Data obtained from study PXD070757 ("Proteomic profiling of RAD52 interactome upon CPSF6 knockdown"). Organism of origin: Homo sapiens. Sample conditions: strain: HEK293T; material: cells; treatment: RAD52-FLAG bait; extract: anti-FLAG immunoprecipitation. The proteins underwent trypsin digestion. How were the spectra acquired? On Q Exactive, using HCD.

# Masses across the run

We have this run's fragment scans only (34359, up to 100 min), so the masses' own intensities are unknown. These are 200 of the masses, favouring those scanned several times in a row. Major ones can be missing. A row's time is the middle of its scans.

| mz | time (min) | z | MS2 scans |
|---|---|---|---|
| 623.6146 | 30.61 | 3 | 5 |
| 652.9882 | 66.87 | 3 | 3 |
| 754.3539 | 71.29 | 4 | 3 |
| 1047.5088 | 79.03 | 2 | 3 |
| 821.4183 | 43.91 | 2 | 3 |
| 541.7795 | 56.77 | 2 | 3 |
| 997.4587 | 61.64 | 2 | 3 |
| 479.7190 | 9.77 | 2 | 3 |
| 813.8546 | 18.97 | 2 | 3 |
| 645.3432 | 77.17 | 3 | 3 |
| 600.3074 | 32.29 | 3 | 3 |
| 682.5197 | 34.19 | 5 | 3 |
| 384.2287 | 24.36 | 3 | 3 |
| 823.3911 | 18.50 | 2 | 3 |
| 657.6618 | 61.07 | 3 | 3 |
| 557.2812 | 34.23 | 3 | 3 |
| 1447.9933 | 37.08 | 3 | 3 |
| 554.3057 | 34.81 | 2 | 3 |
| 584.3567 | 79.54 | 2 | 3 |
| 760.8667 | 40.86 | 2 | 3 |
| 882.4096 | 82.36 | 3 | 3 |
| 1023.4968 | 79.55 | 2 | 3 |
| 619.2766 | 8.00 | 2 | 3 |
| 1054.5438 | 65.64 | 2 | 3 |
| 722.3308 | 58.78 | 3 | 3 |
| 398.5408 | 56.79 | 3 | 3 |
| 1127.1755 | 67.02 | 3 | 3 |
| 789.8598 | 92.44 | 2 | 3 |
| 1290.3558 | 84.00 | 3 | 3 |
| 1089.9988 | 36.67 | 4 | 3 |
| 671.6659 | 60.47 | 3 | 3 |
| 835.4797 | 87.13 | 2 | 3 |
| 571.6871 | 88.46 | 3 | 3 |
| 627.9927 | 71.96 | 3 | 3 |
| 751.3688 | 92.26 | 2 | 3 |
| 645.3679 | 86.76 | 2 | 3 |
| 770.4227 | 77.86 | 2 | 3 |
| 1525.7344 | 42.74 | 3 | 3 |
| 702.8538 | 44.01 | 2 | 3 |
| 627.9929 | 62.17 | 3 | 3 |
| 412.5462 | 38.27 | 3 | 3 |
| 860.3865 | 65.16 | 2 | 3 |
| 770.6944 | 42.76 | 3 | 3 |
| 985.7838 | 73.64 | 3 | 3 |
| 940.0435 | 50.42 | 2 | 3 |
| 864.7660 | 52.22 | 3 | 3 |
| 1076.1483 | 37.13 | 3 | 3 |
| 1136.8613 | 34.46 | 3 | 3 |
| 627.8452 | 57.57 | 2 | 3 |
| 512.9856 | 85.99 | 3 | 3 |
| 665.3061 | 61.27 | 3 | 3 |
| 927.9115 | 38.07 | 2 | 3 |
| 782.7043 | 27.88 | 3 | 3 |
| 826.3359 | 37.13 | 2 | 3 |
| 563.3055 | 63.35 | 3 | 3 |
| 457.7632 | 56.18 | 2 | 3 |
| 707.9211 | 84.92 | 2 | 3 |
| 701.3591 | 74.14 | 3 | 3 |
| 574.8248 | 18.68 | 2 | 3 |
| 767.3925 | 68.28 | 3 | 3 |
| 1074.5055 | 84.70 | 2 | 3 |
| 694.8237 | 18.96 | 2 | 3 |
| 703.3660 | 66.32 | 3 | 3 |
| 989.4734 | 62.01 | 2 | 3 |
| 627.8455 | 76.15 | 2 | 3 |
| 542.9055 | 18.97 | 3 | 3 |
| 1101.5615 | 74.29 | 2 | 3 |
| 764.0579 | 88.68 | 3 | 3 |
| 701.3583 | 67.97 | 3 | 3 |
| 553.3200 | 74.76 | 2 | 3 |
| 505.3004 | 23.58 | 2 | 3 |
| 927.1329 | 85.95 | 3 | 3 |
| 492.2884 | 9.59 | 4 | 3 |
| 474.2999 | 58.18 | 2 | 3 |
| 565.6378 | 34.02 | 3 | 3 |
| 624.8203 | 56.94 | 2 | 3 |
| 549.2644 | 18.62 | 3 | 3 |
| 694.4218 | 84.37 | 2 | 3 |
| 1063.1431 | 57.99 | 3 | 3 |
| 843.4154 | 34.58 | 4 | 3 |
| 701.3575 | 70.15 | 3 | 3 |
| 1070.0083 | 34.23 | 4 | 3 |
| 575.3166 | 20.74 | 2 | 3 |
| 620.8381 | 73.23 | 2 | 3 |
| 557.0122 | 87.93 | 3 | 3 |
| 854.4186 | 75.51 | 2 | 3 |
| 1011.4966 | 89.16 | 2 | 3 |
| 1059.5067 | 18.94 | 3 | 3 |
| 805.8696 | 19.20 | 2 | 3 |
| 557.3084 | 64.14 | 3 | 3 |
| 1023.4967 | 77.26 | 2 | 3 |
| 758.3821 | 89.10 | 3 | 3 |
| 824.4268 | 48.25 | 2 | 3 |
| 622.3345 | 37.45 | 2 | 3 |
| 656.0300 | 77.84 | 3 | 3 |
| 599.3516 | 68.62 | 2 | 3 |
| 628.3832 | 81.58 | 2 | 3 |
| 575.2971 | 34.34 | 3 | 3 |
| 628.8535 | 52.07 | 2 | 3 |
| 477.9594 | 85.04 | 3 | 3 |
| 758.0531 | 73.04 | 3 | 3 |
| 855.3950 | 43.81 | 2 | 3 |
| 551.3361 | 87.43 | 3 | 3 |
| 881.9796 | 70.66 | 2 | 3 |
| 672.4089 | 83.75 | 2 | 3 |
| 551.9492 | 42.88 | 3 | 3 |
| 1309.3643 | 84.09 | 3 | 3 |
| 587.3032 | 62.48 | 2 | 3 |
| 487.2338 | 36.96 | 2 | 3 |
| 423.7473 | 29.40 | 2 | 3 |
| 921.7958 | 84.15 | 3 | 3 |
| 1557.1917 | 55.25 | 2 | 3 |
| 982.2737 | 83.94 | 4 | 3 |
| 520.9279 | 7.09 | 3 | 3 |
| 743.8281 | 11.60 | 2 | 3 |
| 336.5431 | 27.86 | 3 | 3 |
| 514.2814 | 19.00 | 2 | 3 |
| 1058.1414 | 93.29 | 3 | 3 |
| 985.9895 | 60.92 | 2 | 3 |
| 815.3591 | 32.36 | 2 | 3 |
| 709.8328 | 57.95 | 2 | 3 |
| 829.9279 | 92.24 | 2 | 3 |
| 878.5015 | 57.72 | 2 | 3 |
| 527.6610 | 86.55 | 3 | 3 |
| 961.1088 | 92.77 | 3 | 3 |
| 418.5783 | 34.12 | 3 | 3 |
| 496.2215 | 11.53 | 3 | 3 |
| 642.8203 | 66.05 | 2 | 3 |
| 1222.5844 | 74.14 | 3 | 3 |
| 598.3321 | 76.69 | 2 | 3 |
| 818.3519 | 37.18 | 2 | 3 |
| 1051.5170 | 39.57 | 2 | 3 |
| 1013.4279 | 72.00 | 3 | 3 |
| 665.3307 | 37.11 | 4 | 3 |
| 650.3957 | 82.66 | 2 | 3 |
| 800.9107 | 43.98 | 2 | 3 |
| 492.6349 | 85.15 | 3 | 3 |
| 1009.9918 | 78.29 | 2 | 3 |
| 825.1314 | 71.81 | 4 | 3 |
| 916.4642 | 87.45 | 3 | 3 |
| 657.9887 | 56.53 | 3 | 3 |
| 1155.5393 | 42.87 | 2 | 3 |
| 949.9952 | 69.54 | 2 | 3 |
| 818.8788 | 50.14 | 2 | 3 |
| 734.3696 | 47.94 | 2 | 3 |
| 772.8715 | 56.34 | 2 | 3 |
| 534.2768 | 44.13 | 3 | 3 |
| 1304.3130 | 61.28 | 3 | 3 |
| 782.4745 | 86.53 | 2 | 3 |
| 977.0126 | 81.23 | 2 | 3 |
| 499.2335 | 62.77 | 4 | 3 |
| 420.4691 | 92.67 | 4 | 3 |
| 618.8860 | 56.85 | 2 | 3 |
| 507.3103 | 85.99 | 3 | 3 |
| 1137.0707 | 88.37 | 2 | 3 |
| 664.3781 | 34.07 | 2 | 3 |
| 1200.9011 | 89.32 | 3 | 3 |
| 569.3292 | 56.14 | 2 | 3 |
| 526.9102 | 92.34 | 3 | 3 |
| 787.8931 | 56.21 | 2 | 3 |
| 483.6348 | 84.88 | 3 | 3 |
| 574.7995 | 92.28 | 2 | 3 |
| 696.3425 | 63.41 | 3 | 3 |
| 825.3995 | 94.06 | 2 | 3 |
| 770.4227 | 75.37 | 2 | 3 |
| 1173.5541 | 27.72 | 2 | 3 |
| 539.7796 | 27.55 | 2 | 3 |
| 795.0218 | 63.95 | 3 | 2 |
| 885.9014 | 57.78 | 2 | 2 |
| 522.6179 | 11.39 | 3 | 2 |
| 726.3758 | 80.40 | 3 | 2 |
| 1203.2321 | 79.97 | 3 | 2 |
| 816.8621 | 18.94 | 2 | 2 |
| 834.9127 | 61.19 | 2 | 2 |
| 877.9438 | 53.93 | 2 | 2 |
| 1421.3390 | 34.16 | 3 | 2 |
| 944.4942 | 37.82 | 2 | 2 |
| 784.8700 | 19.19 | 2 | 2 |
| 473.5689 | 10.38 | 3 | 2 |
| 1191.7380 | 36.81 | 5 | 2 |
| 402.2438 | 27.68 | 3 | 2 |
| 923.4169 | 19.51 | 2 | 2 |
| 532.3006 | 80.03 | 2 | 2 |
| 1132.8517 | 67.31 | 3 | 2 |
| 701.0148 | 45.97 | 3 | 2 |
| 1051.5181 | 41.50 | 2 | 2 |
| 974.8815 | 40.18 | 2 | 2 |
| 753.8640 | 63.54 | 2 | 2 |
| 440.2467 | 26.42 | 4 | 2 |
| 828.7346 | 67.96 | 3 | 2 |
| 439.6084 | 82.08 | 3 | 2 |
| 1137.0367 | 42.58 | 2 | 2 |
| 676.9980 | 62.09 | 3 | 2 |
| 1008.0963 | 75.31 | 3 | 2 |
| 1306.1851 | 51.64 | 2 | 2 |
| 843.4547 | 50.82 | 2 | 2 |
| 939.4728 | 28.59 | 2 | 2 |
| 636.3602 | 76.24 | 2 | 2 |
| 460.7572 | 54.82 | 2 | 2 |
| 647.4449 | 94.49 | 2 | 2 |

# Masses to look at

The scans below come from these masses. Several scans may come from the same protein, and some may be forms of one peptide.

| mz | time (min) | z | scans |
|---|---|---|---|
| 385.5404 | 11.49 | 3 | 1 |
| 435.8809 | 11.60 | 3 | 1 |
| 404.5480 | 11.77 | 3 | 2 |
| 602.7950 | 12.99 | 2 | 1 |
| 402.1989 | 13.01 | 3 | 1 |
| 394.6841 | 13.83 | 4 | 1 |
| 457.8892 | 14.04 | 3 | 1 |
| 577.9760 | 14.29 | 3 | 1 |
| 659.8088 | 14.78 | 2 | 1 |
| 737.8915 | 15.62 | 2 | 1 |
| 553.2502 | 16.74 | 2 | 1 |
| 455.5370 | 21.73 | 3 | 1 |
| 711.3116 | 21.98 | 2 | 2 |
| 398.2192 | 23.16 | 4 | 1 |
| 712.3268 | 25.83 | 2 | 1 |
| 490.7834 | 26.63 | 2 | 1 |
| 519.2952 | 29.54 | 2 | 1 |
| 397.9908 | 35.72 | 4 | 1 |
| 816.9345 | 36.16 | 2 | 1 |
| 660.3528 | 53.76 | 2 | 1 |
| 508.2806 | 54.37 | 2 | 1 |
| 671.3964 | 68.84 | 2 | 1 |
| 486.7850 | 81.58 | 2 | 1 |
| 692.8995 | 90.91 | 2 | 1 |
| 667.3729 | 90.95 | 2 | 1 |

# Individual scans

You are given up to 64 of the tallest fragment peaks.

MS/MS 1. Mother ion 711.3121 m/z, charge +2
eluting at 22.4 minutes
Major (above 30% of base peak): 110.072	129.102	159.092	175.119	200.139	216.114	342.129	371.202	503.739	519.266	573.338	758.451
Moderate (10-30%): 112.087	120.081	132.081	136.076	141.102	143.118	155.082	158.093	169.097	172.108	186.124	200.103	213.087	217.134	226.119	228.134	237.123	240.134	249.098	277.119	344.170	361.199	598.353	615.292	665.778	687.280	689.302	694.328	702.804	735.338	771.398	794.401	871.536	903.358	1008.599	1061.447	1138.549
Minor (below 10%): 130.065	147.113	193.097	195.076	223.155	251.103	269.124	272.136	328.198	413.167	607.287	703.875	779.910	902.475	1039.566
Peaks accounted for: 175.12 = y1 +R; 361.20 = y2 +W; 519.27 = y4 +GT; 735.34 = y6 +SE; 503.74 = y8++ +RD; 687.28 = b5; 903.36 = b7 +SE; 158.09 = y1-NH3; 344.17 = y2-NH3; 216.11 = a1; 702.80 = parent-NH3++; 112.09 = imm(R-NH3); 159.09 = imm(W)
Peptide: [Carbamidomethyl]-WGDRDSEGTWR (prob. 70%) or other (prob. 30%)
From: Eukaryotic translation initiation factor 3 subunit A (EIF3A, Q14152), if the peptide is right

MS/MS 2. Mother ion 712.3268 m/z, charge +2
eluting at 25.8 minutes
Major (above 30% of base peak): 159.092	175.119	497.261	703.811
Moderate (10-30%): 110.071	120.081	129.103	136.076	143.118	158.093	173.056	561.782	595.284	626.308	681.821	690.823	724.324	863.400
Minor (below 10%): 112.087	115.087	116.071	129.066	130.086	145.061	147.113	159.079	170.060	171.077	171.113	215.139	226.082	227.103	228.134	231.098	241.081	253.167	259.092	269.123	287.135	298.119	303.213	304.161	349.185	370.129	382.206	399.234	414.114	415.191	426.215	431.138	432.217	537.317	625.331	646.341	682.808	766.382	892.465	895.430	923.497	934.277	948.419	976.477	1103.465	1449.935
Peaks accounted for: 175.12 = y1 +R; 304.16 = y2 +E; 432.22 = y3 +Q; 595.28 = y4 +Y; 724.32 = y5 +E; 497.26 = y7++ +LR; 561.78 = y8++ +E; 626.31 = y9++ +E; 173.06 = b1 +[Carbamyl]-E; 431.14 = b3 +EE; 415.19 = b6++ +LRE; 158.09 = y1-NH3; 287.14 = y2-NH3; 863.40 = y6-NH3; 976.48 = y7-NH3; 1103.47 = b8-NH3; 145.06 = a1; 703.81 = parent-NH3++; 231.10 = int EE-CO; 241.08 = int EE-H2O; 259.09 = int EE; 399.23 = int ELR; 112.09 = imm(R-NH3); 136.08 = imm(Y)
Peptide: [Carbamyl]-EEELREYQER (prob. 90%)
From: Eukaryotic translation initiation factor 3 subunit A (EIF3A, Q14152)

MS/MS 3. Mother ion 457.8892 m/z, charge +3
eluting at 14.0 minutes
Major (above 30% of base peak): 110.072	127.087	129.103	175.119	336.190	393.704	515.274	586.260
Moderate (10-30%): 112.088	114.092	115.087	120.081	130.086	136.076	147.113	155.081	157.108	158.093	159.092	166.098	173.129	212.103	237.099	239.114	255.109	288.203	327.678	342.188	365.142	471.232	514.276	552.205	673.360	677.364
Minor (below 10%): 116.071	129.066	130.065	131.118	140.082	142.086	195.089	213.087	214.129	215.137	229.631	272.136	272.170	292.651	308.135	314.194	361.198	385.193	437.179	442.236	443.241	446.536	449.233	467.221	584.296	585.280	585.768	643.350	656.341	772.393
Peaks accounted for: 175.12 = y1 +R; 361.20 = y2 +W; 229.63 = y3++ +P; 515.27 = y4 +G; 336.19 = y5++ +R; 393.70 = y6++ +D; 214.13 = b1 +[Carbamidomethyl]-R; 342.19 = b3 +GA; 471.23 = b4 +E; 586.26 = b5 +D; 157.11 = y1-H2O; 158.09 = y1-NH3; 327.68 = y5-NH3++; 385.19 = y6-NH3++; 314.19 = a3; 127.09 = int GP-CO; 129.07 = int GA; 155.08 = int GP; 272.14 = int DR; 112.09 = imm(R-NH3); 159.09 = imm(W)
Peptide: [Carbamidomethyl]-RGAEDDRGPWR (prob. 65%) or other (prob. 35%)
From: Eukaryotic translation initiation factor 3 subunit A (EIF3A, Q14152), if the peptide is right

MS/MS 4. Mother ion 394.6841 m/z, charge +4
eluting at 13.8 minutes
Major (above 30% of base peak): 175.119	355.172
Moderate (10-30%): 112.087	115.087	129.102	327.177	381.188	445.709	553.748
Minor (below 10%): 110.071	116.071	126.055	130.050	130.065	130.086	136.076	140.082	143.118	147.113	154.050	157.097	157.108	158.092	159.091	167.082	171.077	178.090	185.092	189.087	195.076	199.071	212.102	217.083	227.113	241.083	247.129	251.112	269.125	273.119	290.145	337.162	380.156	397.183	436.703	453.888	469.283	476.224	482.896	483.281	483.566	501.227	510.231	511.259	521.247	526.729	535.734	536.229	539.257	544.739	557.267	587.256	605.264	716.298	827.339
Peaks accounted for: 175.12 = y1 +R; 290.15 = y2 +D; 476.22 = y3 +W; 605.26 = y4 +E; 381.19 = y5++ +R; 445.71 = y6++ +E; 510.23 = y7++ +E; 553.75 = y8++ +S; 453.89 = y10+++ +RP; 482.90 = y11+++ +S; 217.08 = b2 +ES; 557.27 = b5 +RPS; 157.11 = y1-H2O; 158.09 = y1-NH3; 273.12 = y2-NH3; 587.26 = y4-H2O; 436.70 = y6-H2O++; 501.23 = y7-H2O++; 544.74 = y8-H2O++; 199.07 = b2-H2O; 355.17 = b3-H2O; 178.09 = b3-H2O++; 539.26 = b5-H2O; 189.09 = a2; 157.10 = int PS-CO; 167.08 = int PS-H2O; 185.09 = int PS; 112.09 = imm(R-NH3); 159.09 = imm(W)
Peptide: ESRPSEEREWDR (prob. 99%)
From: Eukaryotic translation initiation factor 3 subunit A (EIF3A, Q14152)

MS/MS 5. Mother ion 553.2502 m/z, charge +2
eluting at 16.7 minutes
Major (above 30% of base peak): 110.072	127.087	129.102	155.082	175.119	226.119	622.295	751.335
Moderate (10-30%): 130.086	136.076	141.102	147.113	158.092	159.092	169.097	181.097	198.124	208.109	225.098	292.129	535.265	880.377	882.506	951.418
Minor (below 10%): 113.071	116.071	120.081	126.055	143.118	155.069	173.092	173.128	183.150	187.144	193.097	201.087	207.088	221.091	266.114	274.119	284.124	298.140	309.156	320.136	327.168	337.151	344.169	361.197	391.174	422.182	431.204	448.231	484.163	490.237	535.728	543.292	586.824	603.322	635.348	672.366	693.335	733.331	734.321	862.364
Peaks accounted for: 175.12 = y1 +R; 361.20 = y2 +W; 448.23 = y3 +S; 535.27 = y4 +S; 622.30 = y5 +S; 751.34 = y6 +E; 880.38 = y7 +E; 951.42 = y8 +A; 155.08 = b2 +GP; 226.12 = b3 +A; 158.09 = y1-NH3; 344.17 = y2-NH3; 431.20 = y3-NH3; 733.33 = y6-H2O; 862.36 = y7-H2O; 208.11 = b3-H2O; 337.15 = b4-H2O; 127.09 = a2; 198.12 = a3; 141.10 = int PA-CO; 169.10 = int PA; 173.09 = int AE-CO; 201.09 = int AE; 274.12 = int SW; 298.14 = int PAE; 159.09 = imm(W)
Peptide: GPAEESSSWR (prob. 99%)
From: Eukaryotic translation initiation factor 3 subunit A (EIF3A, Q14152)

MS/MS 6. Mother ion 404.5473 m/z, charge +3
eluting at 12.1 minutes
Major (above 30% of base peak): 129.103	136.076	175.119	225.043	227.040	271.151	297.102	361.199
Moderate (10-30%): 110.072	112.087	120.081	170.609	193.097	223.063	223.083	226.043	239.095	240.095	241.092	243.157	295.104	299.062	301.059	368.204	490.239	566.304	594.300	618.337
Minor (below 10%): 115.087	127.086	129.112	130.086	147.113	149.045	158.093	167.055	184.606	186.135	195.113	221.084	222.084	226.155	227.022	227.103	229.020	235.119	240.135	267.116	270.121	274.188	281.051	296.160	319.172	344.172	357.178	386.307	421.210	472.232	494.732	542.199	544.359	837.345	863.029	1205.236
Peaks accounted for: 175.12 = y1 +R; 361.20 = y2 +W; 490.24 = y3 +E; 618.34 = y4 +K; 271.15 = b2 +[Carbamidomethyl]-RG; 368.20 = b3 +P; 184.61 = b3++; 594.30 = b5 +PE; 158.09 = y1-NH3; 344.17 = y2-NH3; 472.23 = y3-H2O; 186.14 = a1; 243.16 = a2; 566.30 = a5; 112.09 = imm(R-NH3)
Peptide: [Carbamidomethyl]-RGPPEKEWR (prob. 65%) or other (prob. 35%)
From: Eukaryotic translation initiation factor 3 subunit A (EIF3A, Q14152), if the peptide is right

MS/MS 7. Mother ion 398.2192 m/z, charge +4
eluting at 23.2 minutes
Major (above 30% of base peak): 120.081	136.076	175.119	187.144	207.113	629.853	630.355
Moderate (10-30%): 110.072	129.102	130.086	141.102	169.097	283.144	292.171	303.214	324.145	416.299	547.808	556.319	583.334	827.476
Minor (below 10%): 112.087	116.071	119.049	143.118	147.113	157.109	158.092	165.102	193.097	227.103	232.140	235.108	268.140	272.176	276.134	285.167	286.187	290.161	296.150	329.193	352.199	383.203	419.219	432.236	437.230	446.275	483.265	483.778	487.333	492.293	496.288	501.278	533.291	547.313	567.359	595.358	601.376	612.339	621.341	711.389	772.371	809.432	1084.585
Peaks accounted for: 175.12 = y1 +R; 303.21 = y2 +K; 416.30 = y3 +L; 487.33 = y4 +A; 601.38 = y5 +N; 827.48 = y7 +PE; 492.29 = y8++ +R; 556.32 = y9++ +Q; 629.85 = y10++ +F; 711.39 = y11++ +Y; 169.10 = b2 +PA; 157.11 = y1-H2O; 158.09 = y1-NH3; 286.19 = y2-NH3; 483.78 = y8-NH3++; 547.31 = y9-H2O++; 547.81 = y9-NH3++; 621.34 = y10-NH3++; 141.10 = a2; 207.11 = int AY-CO; 227.10 = int PE; 235.11 = int AY; 276.13 = int FQ; 285.17 = int QR; 383.20 = int RPE; 432.24 = int FQR; 112.09 = imm(R-NH3); 120.08 = imm(F); 136.08 = imm(Y); 630.36 = y10++ M+1
Peptide: PAYFQRPENALKR (prob. 99%)
From: Eukaryotic translation initiation factor 3 subunit A (EIF3A, Q14152)

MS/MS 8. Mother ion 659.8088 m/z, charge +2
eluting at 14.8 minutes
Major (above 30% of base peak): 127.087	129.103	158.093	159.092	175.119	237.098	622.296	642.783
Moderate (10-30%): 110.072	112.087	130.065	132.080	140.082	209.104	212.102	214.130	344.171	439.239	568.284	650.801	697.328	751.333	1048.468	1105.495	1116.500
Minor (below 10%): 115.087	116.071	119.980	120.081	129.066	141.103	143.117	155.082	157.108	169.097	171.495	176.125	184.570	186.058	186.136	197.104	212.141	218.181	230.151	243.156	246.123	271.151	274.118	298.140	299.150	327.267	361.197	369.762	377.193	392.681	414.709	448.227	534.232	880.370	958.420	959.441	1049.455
Relative to scan 5, the neutral mass is about 213.12 Da heavier. Shared peaks include scan 5's y1, y2, y3, y5, y6 and y7. Moved by the same mass: scan 5's b3 to 439.24 (b4 here).
Peaks accounted for: 175.12 = y1 +R; 361.20 = y2 +W; 448.23 = y3 +S; 622.30 = y5 +SS; 751.33 = y6 +E; 880.37 = y7 +E; 1048.47 = y9 +PA; 1105.50 = y10 +G; 214.13 = b1 +[Carbamidomethyl]-R; 271.15 = b2 +G; 439.24 = b4 +PA; 568.28 = b5 +E; 697.33 = b6 +E; 392.68 = b7++ +S; 958.42 = b9 +SS; 157.11 = y1-H2O; 158.09 = y1-NH3; 344.17 = y2-NH3; 186.14 = a1; 243.16 = a2; 650.80 = parent-H2O++; 127.09 = int GP-CO; 141.10 = int PA-CO; 155.08 = int GP; 169.10 = int PA; 246.12 = int SW-CO; 274.12 = int SW; 298.14 = int PAE; 112.09 = imm(R-NH3); 159.09 = imm(W); 176.13 = y1 M+1
Peptide: [Carbamidomethyl]-RGPAEESSSWR (prob. 90%)
From: Eukaryotic translation initiation factor 3 subunit A (EIF3A, Q14152)

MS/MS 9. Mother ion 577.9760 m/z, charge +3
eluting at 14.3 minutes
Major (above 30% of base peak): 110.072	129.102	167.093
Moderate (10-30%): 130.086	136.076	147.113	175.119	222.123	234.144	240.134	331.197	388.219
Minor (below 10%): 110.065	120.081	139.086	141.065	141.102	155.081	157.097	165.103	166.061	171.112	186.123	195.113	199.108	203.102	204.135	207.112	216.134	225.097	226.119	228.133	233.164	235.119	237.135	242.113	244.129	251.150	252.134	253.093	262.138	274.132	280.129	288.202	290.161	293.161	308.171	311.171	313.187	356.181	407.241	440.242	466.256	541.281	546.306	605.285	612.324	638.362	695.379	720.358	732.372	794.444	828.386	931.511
Peaks accounted for: 147.11 = y1 +K; 234.14 = y2 +S; 331.20 = y3 +P; 638.36 = y5 +IH[Carbamidomethyl]; 695.38 = y6 +G; 794.44 = y7 +V; 931.51 = y8 +H; 466.26 = y8++; 129.10 = y1-H2O; 130.09 = y1-NH3; 216.13 = y2-H2O; 313.19 = y3-H2O; 157.10 = y3-H2O++; 240.13 = b2-H2O; 311.17 = b3-H2O; 242.11 = b5-NH3++; 407.24 = int HVGI; 110.07 = imm(H)
Peptide: EKANGTTVHVGIH[Carbamidomethyl]PSK (prob. 40%) or other (prob. 60%)
From: Large ribosomal subunit protein uL24 (RPL26, P61254) (or a close relative), if the peptide is right

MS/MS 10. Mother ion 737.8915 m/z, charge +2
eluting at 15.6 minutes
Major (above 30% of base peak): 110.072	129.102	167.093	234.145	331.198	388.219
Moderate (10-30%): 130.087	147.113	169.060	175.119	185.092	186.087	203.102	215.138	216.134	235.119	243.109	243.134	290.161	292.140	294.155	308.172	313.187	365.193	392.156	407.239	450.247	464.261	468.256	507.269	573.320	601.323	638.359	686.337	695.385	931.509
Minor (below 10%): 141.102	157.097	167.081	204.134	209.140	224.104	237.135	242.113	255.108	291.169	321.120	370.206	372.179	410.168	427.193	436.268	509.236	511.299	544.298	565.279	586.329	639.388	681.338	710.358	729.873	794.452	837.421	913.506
Peaks accounted for: 147.11 = y1 +K; 234.15 = y2 +S; 331.20 = y3 +P; 638.36 = y5 +IH[Carbamidomethyl]; 695.39 = y6 +G; 794.45 = y7 +V; 931.51 = y8 +H; 186.09 = b2 +AN; 243.11 = b3 +G; 681.34 = b7; 837.42 = b9 +VG; 129.10 = y1-H2O; 130.09 = y1-NH3; 216.13 = y2-H2O; 313.19 = y3-H2O; 507.27 = y4-H2O; 913.51 = y8-H2O; 169.06 = b2-NH3; 427.19 = b5-H2O; 157.10 = int VG; 167.08 = int PS-H2O; 185.09 = int PS; 203.10 = int TT; 209.14 = int VH-CO; 237.14 = int VH; 292.14 = int H[Carbamidomethyl]P; 294.16 = int HVG; 308.17 = int IH[Carbamidomethyl]; 365.19 = int GIH[Carbamidomethyl]; 407.24 = int HVGI; 464.26 = int VGIH[Carbamidomethyl]; 110.07 = imm(H)
Peptide: ANGTTVHVGIH[Carbamidomethyl]PSK (prob. 20%) or ANGTTVH[Carbamidomethyl]VGIHPSK (prob. 5%) or other (prob. 75%)
The fragments leave the site open.
From: Large ribosomal subunit protein uL24 (RPL26, P61254) (or a close relative), if the peptide is right

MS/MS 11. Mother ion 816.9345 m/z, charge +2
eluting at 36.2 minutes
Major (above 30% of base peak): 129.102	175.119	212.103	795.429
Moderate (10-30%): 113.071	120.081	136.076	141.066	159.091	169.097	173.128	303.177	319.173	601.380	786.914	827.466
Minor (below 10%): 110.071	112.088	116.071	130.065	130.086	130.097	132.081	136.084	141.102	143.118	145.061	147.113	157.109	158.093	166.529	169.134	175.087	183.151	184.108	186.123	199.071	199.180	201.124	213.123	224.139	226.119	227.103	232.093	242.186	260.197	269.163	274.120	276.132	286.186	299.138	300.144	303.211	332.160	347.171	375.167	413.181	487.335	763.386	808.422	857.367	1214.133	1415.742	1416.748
Compared with scan 7, the neutral mass is about 43.01 Da heavier. Recurring here: scan 7's y1, y2, y4, y5 and y7. Moved by the same mass: that scan's b2 to 212.10.
Peaks accounted for: 175.12 = y1 +R; 303.21 = y2 +K; 487.34 = y4 +AL; 601.38 = y5 +N; 827.47 = y7 +PE; 141.07 = b1 +[Carbamyl]-P; 212.10 = b2 +A; 375.17 = b3 +Y; 157.11 = y1-H2O; 158.09 = y1-NH3; 286.19 = y2-NH3; 113.07 = a1; 184.11 = a2; 347.17 = a3; 808.42 = parent-NH3++; 227.10 = int PE; 242.19 = int LK; 276.13 = int FQ; 112.09 = imm(R-NH3); 120.08 = imm(F); 136.08 = imm(Y)
Peptide: [Carbamyl]-PAYFQRPENALKR (prob. 90%)
From: Eukaryotic translation initiation factor 3 subunit A (EIF3A, Q14152)

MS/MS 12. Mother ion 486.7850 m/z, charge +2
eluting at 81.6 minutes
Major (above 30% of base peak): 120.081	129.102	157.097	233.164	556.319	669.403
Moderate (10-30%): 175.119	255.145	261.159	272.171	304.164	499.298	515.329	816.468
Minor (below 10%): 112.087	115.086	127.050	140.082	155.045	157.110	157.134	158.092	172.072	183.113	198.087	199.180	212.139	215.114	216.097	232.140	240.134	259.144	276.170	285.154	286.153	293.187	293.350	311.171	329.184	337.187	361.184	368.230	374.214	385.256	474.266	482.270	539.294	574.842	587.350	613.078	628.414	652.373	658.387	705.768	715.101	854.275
Peaks accounted for: 175.12 = y1 +R; 272.17 = y2 +P; 385.26 = y3 +L; 499.30 = y4 +N; 556.32 = y5 +G; 669.40 = y6 +I; 816.47 = y7 +F; 157.10 = b1 +[Carbamyl]-L; 304.16 = b2 +F; 474.27 = b4 +IG; 157.11 = y1-H2O; 158.09 = y1-NH3; 255.15 = y2-NH3; 368.23 = y3-NH3; 482.27 = y4-NH3; 539.29 = y5-NH3; 652.37 = y6-NH3; 286.15 = b2-H2O; 129.10 = a1; 276.17 = a2; 172.07 = int GN; 233.16 = int FI-CO; 261.16 = int FI; 285.15 = int IGN; 112.09 = imm(R-NH3); 120.08 = imm(F)
Peptide: [Carbamyl]-LFIGNLPR (prob. 90%)
From: RNA-binding protein 4 (RBM4, Q9BWF3) (or a close relative)

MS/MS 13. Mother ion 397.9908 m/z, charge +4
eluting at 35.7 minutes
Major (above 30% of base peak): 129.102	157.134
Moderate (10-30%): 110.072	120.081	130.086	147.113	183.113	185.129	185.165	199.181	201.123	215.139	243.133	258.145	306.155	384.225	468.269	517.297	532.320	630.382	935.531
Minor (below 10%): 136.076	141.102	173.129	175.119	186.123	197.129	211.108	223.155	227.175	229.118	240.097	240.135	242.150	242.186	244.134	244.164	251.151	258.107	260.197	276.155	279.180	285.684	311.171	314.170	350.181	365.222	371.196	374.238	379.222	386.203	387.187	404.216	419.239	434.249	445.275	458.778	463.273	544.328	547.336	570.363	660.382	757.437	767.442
Peaks accounted for: 147.11 = y1 +K; 276.16 = y2 +E; 404.22 = y3 +Q; 517.30 = y4 +L; 630.38 = y5 +I; 767.44 = y6 +H; 384.23 = y6++; 935.53 = y8 +PA; 468.27 = y8++; 532.32 = y9++ +K; 185.13 = b2 +AL; 314.17 = b3 +E; 129.10 = y1-H2O; 130.09 = y1-NH3; 258.15 = y2-H2O; 386.20 = y3-H2O; 387.19 = y3-NH3; 157.13 = a2; 199.18 = int IL-CO; 201.12 = int EV-CO; 211.11 = int EV-H2O; 215.14 = int LE-CO; 223.16 = int HI-CO; 227.18 = int IL; 229.12 = int EV; 240.10 = int QE-H2O; 242.15 = int LQ; 242.19 = int IK; 243.13 = int LE; 251.15 = int HI; 258.11 = int QE; 306.16 = int PAH; 371.20 = int LQE; 419.24 = int PAHI; 434.25 = int KPAH; 660.38 = int PAHILQ; 110.07 = imm(H)
Peptide: ALEVIKPAHILQEK (prob. 99%)
From: Eukaryotic translation initiation factor 3 subunit A (EIF3A, Q14152)

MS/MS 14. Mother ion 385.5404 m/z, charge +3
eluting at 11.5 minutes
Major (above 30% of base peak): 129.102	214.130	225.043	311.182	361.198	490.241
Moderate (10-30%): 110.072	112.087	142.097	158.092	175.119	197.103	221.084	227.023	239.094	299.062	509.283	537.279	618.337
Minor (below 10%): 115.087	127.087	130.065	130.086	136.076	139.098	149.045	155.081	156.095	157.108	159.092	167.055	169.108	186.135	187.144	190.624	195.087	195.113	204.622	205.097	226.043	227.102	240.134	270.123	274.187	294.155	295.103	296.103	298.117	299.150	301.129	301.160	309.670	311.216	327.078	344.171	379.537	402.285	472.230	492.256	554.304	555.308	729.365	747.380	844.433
Peaks accounted for: 175.12 = y1 +R; 361.20 = y2 +W; 490.24 = y3 +E; 618.34 = y4 +K; 309.67 = y4++; 747.38 = y5 +E; 844.43 = y6 +P; 214.13 = b2 +RG; 311.18 = b3 +P; 156.10 = b3++; 204.62 = b4++ +P; 537.28 = b5 +E; 157.11 = y1-H2O; 158.09 = y1-NH3; 344.17 = y2-NH3; 472.23 = y3-H2O; 301.16 = y4-NH3++; 729.37 = y5-H2O; 197.10 = b2-NH3; 294.16 = b3-NH3; 186.14 = a2; 509.28 = a5; 379.54 = parent-H2O+++; 127.09 = int GP-CO; 155.08 = int GP; 195.11 = int PP; 227.10 = int PE; 112.09 = imm(R-NH3); 159.09 = imm(W)
Peptide: RGPPEKEWR (prob. 99%)
From: Eukaryotic translation initiation factor 3 subunit A (EIF3A, Q14152)

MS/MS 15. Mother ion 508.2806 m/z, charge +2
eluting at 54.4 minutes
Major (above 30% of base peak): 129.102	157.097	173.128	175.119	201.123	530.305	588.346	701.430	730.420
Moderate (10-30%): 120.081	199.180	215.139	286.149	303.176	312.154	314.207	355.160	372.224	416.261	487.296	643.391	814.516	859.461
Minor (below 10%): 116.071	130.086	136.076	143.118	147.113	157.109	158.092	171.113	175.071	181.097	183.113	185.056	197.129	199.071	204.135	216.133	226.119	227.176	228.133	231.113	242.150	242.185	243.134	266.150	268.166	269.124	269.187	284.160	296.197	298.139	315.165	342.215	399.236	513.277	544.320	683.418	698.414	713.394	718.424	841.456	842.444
Peaks accounted for: 175.12 = y1 +R; 303.18 = y2 +Q; 416.26 = y3 +I; 530.31 = y4 +N; 643.39 = y5 +L; 730.42 = y6 +S; 859.46 = y7 +E; 157.10 = b1 +[Carbamyl]-L; 157.11 = y1-H2O; 158.09 = y1-NH3; 286.15 = y2-NH3; 399.24 = y3-NH3; 513.28 = y4-NH3; 842.44 = y7-NH3; 355.16 = b3-H2O; 129.10 = a1; 315.17 = int SLN
Peptide: [Carbamyl]-LESLNIQR (prob. 90%)
From: Eukaryotic translation initiation factor 3 subunit A (EIF3A, Q14152)

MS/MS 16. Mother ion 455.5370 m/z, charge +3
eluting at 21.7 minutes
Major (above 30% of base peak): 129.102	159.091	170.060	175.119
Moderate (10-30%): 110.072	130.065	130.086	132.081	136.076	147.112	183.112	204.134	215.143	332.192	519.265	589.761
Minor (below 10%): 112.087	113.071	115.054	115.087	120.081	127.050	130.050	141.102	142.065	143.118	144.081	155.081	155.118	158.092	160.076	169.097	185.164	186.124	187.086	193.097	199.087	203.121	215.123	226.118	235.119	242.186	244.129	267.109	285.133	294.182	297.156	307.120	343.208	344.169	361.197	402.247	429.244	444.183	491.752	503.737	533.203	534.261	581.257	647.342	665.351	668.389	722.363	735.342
Peaks accounted for: 175.12 = y1 +R; 361.20 = y2 +W; 519.27 = y4 +GT; 735.34 = y6 +SE; 503.74 = y8++ +RD; 589.76 = y10++ +GD; 158.09 = y1-NH3; 344.17 = y2-NH3; 307.12 = b5-NH3++; 444.18 = int GDRD; 112.09 = imm(R-NH3); 159.09 = imm(W)
Peptide: WGDRDSEGTWR (prob. 99%)
From: Eukaryotic translation initiation factor 3 subunit A (EIF3A, Q14152)

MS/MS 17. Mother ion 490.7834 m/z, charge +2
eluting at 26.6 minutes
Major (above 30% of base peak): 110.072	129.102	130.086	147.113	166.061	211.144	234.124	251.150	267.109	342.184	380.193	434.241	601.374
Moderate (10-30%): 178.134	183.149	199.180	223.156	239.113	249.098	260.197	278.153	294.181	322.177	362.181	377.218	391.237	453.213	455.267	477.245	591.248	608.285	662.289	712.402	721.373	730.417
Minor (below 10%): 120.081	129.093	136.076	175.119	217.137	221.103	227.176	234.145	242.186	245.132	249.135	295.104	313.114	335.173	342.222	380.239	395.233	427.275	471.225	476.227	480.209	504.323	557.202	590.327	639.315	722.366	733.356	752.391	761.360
Peaks accounted for: 147.11 = y1 +K; 260.20 = y2 +L; 391.24 = y3 +M; 504.32 = y4 +I; 601.37 = y5 +P; 730.42 = y6 +E; 434.24 = y7++ +H; 251.15 = b2 +IH; 380.19 = b3 +E; 477.25 = b4 +P; 590.33 = b5 +I; 721.37 = b6 +M; 129.10 = y1-H2O; 130.09 = y1-NH3; 242.19 = y2-H2O; 712.40 = y6-H2O; 362.18 = b3-H2O; 223.16 = a2; 183.15 = int PI-CO; 211.14 = int PI; 217.14 = int IM-CO; 239.11 = int HE-CO; 245.13 = int IM; 249.10 = int HE-H2O; 267.11 = int HE; 342.18 = int PIM; 455.27 = int PIML; 471.23 = int EPIM; 110.07 = imm(H)
Peptide: IHEPIMLK (prob. 99%)
From: Eukaryotic translation initiation factor 3 subunit A (EIF3A, Q14152)

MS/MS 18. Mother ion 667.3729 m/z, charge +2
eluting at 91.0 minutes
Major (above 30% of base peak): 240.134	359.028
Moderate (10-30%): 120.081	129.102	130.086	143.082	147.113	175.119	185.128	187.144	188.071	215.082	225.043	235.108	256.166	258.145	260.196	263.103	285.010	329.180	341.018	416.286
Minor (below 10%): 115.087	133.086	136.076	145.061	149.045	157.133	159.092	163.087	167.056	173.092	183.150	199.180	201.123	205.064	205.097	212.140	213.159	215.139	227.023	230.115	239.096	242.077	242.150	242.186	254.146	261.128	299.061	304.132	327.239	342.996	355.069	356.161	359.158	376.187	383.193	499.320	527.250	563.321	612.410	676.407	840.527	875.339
Peaks accounted for: 147.11 = y1 +K; 260.20 = y2 +L; 416.29 = y4 +GV; 563.32 = y5 +M[Oxidation]; 676.41 = y6 +L; 145.06 = b1 +[Carbamyl]-T; 258.15 = b2 +L; 329.18 = b3 +A; 129.10 = y1-H2O; 130.09 = y1-NH3; 242.19 = y2-H2O; 499.32 = y5-CH4SO; 612.41 = y6-CH4SO; 240.13 = b2-H2O; 527.25 = b5-H2O; 304.13 = int M[Oxidation]GV
Peptide: [Carbamyl]-TLATDILM[Oxidation]GVLK (prob. 90%)
From: ATP-dependent RNA helicase DHX15 (DHX15, O43143)

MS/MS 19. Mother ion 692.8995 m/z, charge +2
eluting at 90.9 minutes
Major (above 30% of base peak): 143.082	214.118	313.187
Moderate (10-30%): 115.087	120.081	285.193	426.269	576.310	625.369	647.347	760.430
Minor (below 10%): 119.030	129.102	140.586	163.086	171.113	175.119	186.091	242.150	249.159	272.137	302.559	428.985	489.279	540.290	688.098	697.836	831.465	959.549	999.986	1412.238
Peaks accounted for: 175.12 = y1 +R; 489.28 = y4 +TVN; 576.31 = y5 +S; 647.35 = y6 +A; 760.43 = y7 +L; 831.47 = y8 +A; 143.08 = b1 +[Carbamyl]-V; 214.12 = b2 +A; 313.19 = b3 +V; 426.27 = b4 +L; 625.37 = b6 +QA; 272.14 = y2-NH3; 115.09 = a1; 285.19 = a3; 171.11 = int AV; 242.15 = int LQ
Peptide: [Carbamyl]-VAVLQALASTVNR (prob. 90%)
From: Small ribosomal subunit protein mS39 (PTCD3, Q96EY7)

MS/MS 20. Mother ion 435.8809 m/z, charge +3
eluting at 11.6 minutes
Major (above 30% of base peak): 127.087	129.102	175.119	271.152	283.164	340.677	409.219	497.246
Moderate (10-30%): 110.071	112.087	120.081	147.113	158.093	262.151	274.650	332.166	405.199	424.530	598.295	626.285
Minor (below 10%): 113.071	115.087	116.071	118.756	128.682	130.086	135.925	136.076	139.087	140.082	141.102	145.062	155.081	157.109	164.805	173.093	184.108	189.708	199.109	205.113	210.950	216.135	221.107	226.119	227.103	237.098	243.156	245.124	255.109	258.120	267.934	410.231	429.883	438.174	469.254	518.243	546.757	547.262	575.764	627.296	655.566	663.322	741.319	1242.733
Peaks accounted for: 175.12 = y1 +R; 262.15 = y2 +S; 409.22 = y3 +F; 205.11 = y3++; 283.16 = y4++ +R; 340.68 = y5++ +D; 405.20 = y6++ +E; 518.24 = y8++ +PE; 546.76 = y9++ +G; 271.15 = b2 +[Carbamidomethyl]-RG; 497.25 = b4 +PE; 626.29 = b5 +E; 741.32 = b6 +D; 157.11 = y1-H2O; 158.09 = y1-NH3; 245.12 = y2-NH3; 274.65 = y4-NH3++; 663.32 = y5-NH3; 332.17 = y5-NH3++; 243.16 = a2; 469.25 = a4; 598.30 = a5; 429.88 = parent-H2O+++; 127.09 = int GP-CO; 155.08 = int GP; 199.11 = int PE-CO; 227.10 = int PE; 112.09 = imm(R-NH3); 120.08 = imm(F); 547.26 = y9++ M+1
Peptide: [Carbamidomethyl]-RGPEEDRFSR (prob. 90%)
From: Eukaryotic translation initiation factor 3 subunit A (EIF3A, Q14152)

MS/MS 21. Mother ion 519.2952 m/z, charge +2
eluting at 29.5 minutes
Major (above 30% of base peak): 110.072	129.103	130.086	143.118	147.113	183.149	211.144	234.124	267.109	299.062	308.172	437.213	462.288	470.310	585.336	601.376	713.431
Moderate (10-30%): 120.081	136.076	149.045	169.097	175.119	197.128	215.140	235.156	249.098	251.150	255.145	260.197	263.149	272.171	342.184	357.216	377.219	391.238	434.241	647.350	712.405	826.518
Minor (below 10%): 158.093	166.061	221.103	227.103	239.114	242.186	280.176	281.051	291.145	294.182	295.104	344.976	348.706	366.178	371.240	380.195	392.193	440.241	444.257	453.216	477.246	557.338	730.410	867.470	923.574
Against scan 17, this peptide measures about 57.02 Da heavier. Recurring here: that scan's y1, y2, y3, y5, y6 and y7++. Shifted by that mass: scan 17's b2 to 308.17, b3 to 437.21, b5 to 647.35.
Peaks accounted for: 147.11 = y1 +K; 260.20 = y2 +L; 391.24 = y3 +M; 601.38 = y5 +PI; 730.41 = y6 +E; 867.47 = y7 +H; 434.24 = y7++; 308.17 = b2 +[Carbamidomethyl]-IH; 437.21 = b3 +E; 647.35 = b5 +PI; 129.10 = y1-H2O; 130.09 = y1-NH3; 242.19 = y2-H2O; 712.41 = y6-H2O; 143.12 = a1; 280.18 = a2; 342.18 = int PIM; 477.25 = int HEPI; 110.07 = imm(H)
Peptide: [Carbamidomethyl]-IHEPIMLK (prob. 85%) or other (prob. 15%)
From: Eukaryotic translation initiation factor 3 subunit A (EIF3A, Q14152)

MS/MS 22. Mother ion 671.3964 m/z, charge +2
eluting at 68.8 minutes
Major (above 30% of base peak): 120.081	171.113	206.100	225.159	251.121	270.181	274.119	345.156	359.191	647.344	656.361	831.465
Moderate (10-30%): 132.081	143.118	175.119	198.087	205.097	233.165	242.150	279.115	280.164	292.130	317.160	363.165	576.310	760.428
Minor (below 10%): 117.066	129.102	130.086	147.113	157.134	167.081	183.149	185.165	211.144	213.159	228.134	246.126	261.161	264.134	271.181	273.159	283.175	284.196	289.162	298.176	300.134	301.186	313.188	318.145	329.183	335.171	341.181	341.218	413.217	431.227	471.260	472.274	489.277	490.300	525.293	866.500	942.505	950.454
Compared with scan 19, the neutral mass is about 43.01 Da lighter. The peaks in common include scan 19's y1, y4, y5, y6, y7 and y8. Moved by the same mass: that scan's b2 to 171.11, b3 to 270.18.
Peaks accounted for: 175.12 = y1 +R; 289.16 = y2 +N; 489.28 = y4 +TV; 576.31 = y5 +S; 647.34 = y6 +A; 760.43 = y7 +L; 831.47 = y8 +A; 171.11 = b2 +VA; 270.18 = b3 +V; 942.51 = y9-NH3; 143.12 = a2; 284.20 = int AVL; 313.19 = int LQA; 341.22 = int VLQ; 359.19 = int ASTV
Peptide: VAVLQALASTVNR (prob. 99%)
From: Small ribosomal subunit protein mS39 (PTCD3, Q96EY7)

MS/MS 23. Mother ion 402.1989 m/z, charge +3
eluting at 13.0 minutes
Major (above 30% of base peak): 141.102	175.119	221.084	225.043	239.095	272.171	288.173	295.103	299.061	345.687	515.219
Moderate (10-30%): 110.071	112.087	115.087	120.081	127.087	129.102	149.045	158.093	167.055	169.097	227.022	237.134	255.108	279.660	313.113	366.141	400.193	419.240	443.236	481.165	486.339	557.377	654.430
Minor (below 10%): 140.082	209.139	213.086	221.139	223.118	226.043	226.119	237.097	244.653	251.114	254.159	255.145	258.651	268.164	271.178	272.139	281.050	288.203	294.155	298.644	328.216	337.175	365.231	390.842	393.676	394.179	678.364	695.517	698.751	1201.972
Peaks accounted for: 175.12 = y1 +R; 272.17 = y2 +P; 419.24 = y3 +F; 288.17 = y4++ +R; 345.69 = y5++ +D; 400.19 = b3 +[Carbamidomethyl]-RAD; 515.22 = b4 +D; 393.68 = b6++ +DR; 158.09 = y1-NH3; 254.16 = y2-H2O; 255.15 = y2-NH3; 279.66 = y4-NH3++; 337.18 = y5-NH3++; 112.09 = imm(R-NH3); 120.08 = imm(F)
Peptide: [Carbamidomethyl]-RADDDRFPR (prob. 40%) or RAD[Carbamidomethyl]DDRFPR (prob. 30%) or other (prob. 30%)
The fragments leave the site open.
From: Eukaryotic translation initiation factor 3 subunit A (EIF3A, Q14152), if the peptide is right

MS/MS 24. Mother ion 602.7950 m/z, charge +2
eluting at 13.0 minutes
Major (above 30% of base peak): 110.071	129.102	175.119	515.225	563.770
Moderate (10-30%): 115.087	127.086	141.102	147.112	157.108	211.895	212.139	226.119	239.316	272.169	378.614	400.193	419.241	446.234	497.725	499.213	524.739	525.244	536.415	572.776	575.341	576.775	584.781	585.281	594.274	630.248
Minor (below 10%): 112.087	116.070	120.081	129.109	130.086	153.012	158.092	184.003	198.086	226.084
Peaks accounted for: 175.12 = y1 +R; 272.17 = y2 +P; 419.24 = y3 +F; 575.34 = y4 +R; 400.19 = b3 +[Carbamidomethyl]-RAD; 515.23 = b4 +D; 630.25 = b5 +D; 157.11 = y1-H2O; 158.09 = y1-NH3; 594.27 = parent-NH3++; 112.09 = imm(R-NH3); 120.08 = imm(F)
Peptide: [Carbamidomethyl]-RADDDRFPR (prob. 40%) or RAD[Carbamidomethyl]DDRFPR (prob. 30%) or other (prob. 30%)
The fragments leave the site open.
From: Eukaryotic translation initiation factor 3 subunit A (EIF3A, Q14152), if the peptide is right

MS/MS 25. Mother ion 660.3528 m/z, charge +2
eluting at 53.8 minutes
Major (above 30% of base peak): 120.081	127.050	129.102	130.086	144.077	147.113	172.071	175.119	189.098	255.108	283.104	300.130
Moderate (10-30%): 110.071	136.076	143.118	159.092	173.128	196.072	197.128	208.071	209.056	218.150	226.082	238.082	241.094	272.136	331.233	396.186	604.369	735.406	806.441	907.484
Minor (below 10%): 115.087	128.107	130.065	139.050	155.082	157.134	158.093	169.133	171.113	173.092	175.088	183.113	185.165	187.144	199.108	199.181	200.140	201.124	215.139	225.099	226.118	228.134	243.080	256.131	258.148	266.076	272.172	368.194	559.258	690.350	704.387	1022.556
Peaks accounted for: 147.11 = y1 +K; 218.15 = y2 +A; 331.23 = y3 +L; 604.37 = y6 +SSV; 735.41 = y7 +M; 806.44 = y8 +A; 907.48 = y9 +T; 172.07 = b1 +[Carbamidomethyl]-N; 300.13 = b2 +Q; 129.10 = y1-H2O; 130.09 = y1-NH3; 200.14 = y2-H2O; 201.12 = y2-NH3; 283.10 = b2-NH3; 396.19 = b3-NH3; 144.08 = a1; 272.14 = a2
Peptide: [Carbamidomethyl]-NQLTAMSSVLAK (prob. 85%) or other (prob. 15%)
From: Eukaryotic translation initiation factor 3 subunit A (EIF3A, Q14152)

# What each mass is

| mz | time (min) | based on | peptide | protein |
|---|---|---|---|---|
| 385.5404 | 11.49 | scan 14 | RGPPEKEWR | EIF3A |
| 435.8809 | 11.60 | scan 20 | [Carbamidomethyl]-RGPEEDRFSR | EIF3A |
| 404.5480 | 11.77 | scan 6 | [Carbamidomethyl]-RGPPEKEWR (uncertain) | EIF3A, if the peptide is right |
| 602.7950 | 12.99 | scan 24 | [Carbamidomethyl]-RADDDRFPR (only a guess) | EIF3A, if the peptide is right |
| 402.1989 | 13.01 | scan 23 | [Carbamidomethyl]-RADDDRFPR (only a guess) | EIF3A, if the peptide is right |
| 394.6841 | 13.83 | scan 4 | ESRPSEEREWDR | EIF3A |
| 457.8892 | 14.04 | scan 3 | [Carbamidomethyl]-RGAEDDRGPWR (uncertain) | EIF3A, if the peptide is right |
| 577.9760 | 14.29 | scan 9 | EKANGTTVHVGIH[Carbamidomethyl]PSK (only a guess) | RPL26 (or a close relative), if the peptide is right |
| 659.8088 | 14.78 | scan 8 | [Carbamidomethyl]-RGPAEESSSWR | EIF3A |
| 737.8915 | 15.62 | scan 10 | ANGTTVHVGIH[Carbamidomethyl]PSK (only a guess) | RPL26 (or a close relative), if the peptide is right |
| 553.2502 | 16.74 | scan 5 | GPAEESSSWR | EIF3A |
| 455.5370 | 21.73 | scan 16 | WGDRDSEGTWR | EIF3A |
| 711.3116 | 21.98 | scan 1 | [Carbamidomethyl]-WGDRDSEGTWR (uncertain) | EIF3A, if the peptide is right |
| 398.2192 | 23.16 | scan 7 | PAYFQRPENALKR | EIF3A |
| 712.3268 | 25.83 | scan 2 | [Carbamyl]-EEELREYQER | EIF3A |
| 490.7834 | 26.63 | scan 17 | IHEPIMLK | EIF3A |
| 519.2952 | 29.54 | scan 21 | [Carbamidomethyl]-IHEPIMLK | EIF3A |
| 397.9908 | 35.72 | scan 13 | ALEVIKPAHILQEK | EIF3A |
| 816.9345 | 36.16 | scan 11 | [Carbamyl]-PAYFQRPENALKR | EIF3A |
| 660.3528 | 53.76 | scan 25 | [Carbamidomethyl]-NQLTAMSSVLAK | EIF3A |
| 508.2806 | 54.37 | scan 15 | [Carbamyl]-LESLNIQR | EIF3A |
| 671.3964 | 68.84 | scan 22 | VAVLQALASTVNR | PTCD3 |
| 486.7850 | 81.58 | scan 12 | [Carbamyl]-LFIGNLPR | RBM4 (or a close relative) |
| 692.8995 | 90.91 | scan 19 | [Carbamyl]-VAVLQALASTVNR | PTCD3 |
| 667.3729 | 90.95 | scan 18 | [Carbamyl]-TLATDILM[Oxidation]GVLK | DHX15 |

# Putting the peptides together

- Scans 2, 4, 5, 7, 8, 11, 13, 14, 15, 16, 17, 20, 21 and 25: 12 peptides of Eukaryotic translation initiation factor 3 subunit A (EIF3A, Q14152). These scans cover residues 2-14, 46-53, 521-546, 582-589, 838-847, 890-900, 911-919, 970-979, 1194-1205 and 1250-1260 of its 1382 residues. Scans 1, 3, 6, 23 and 24 may belong here too.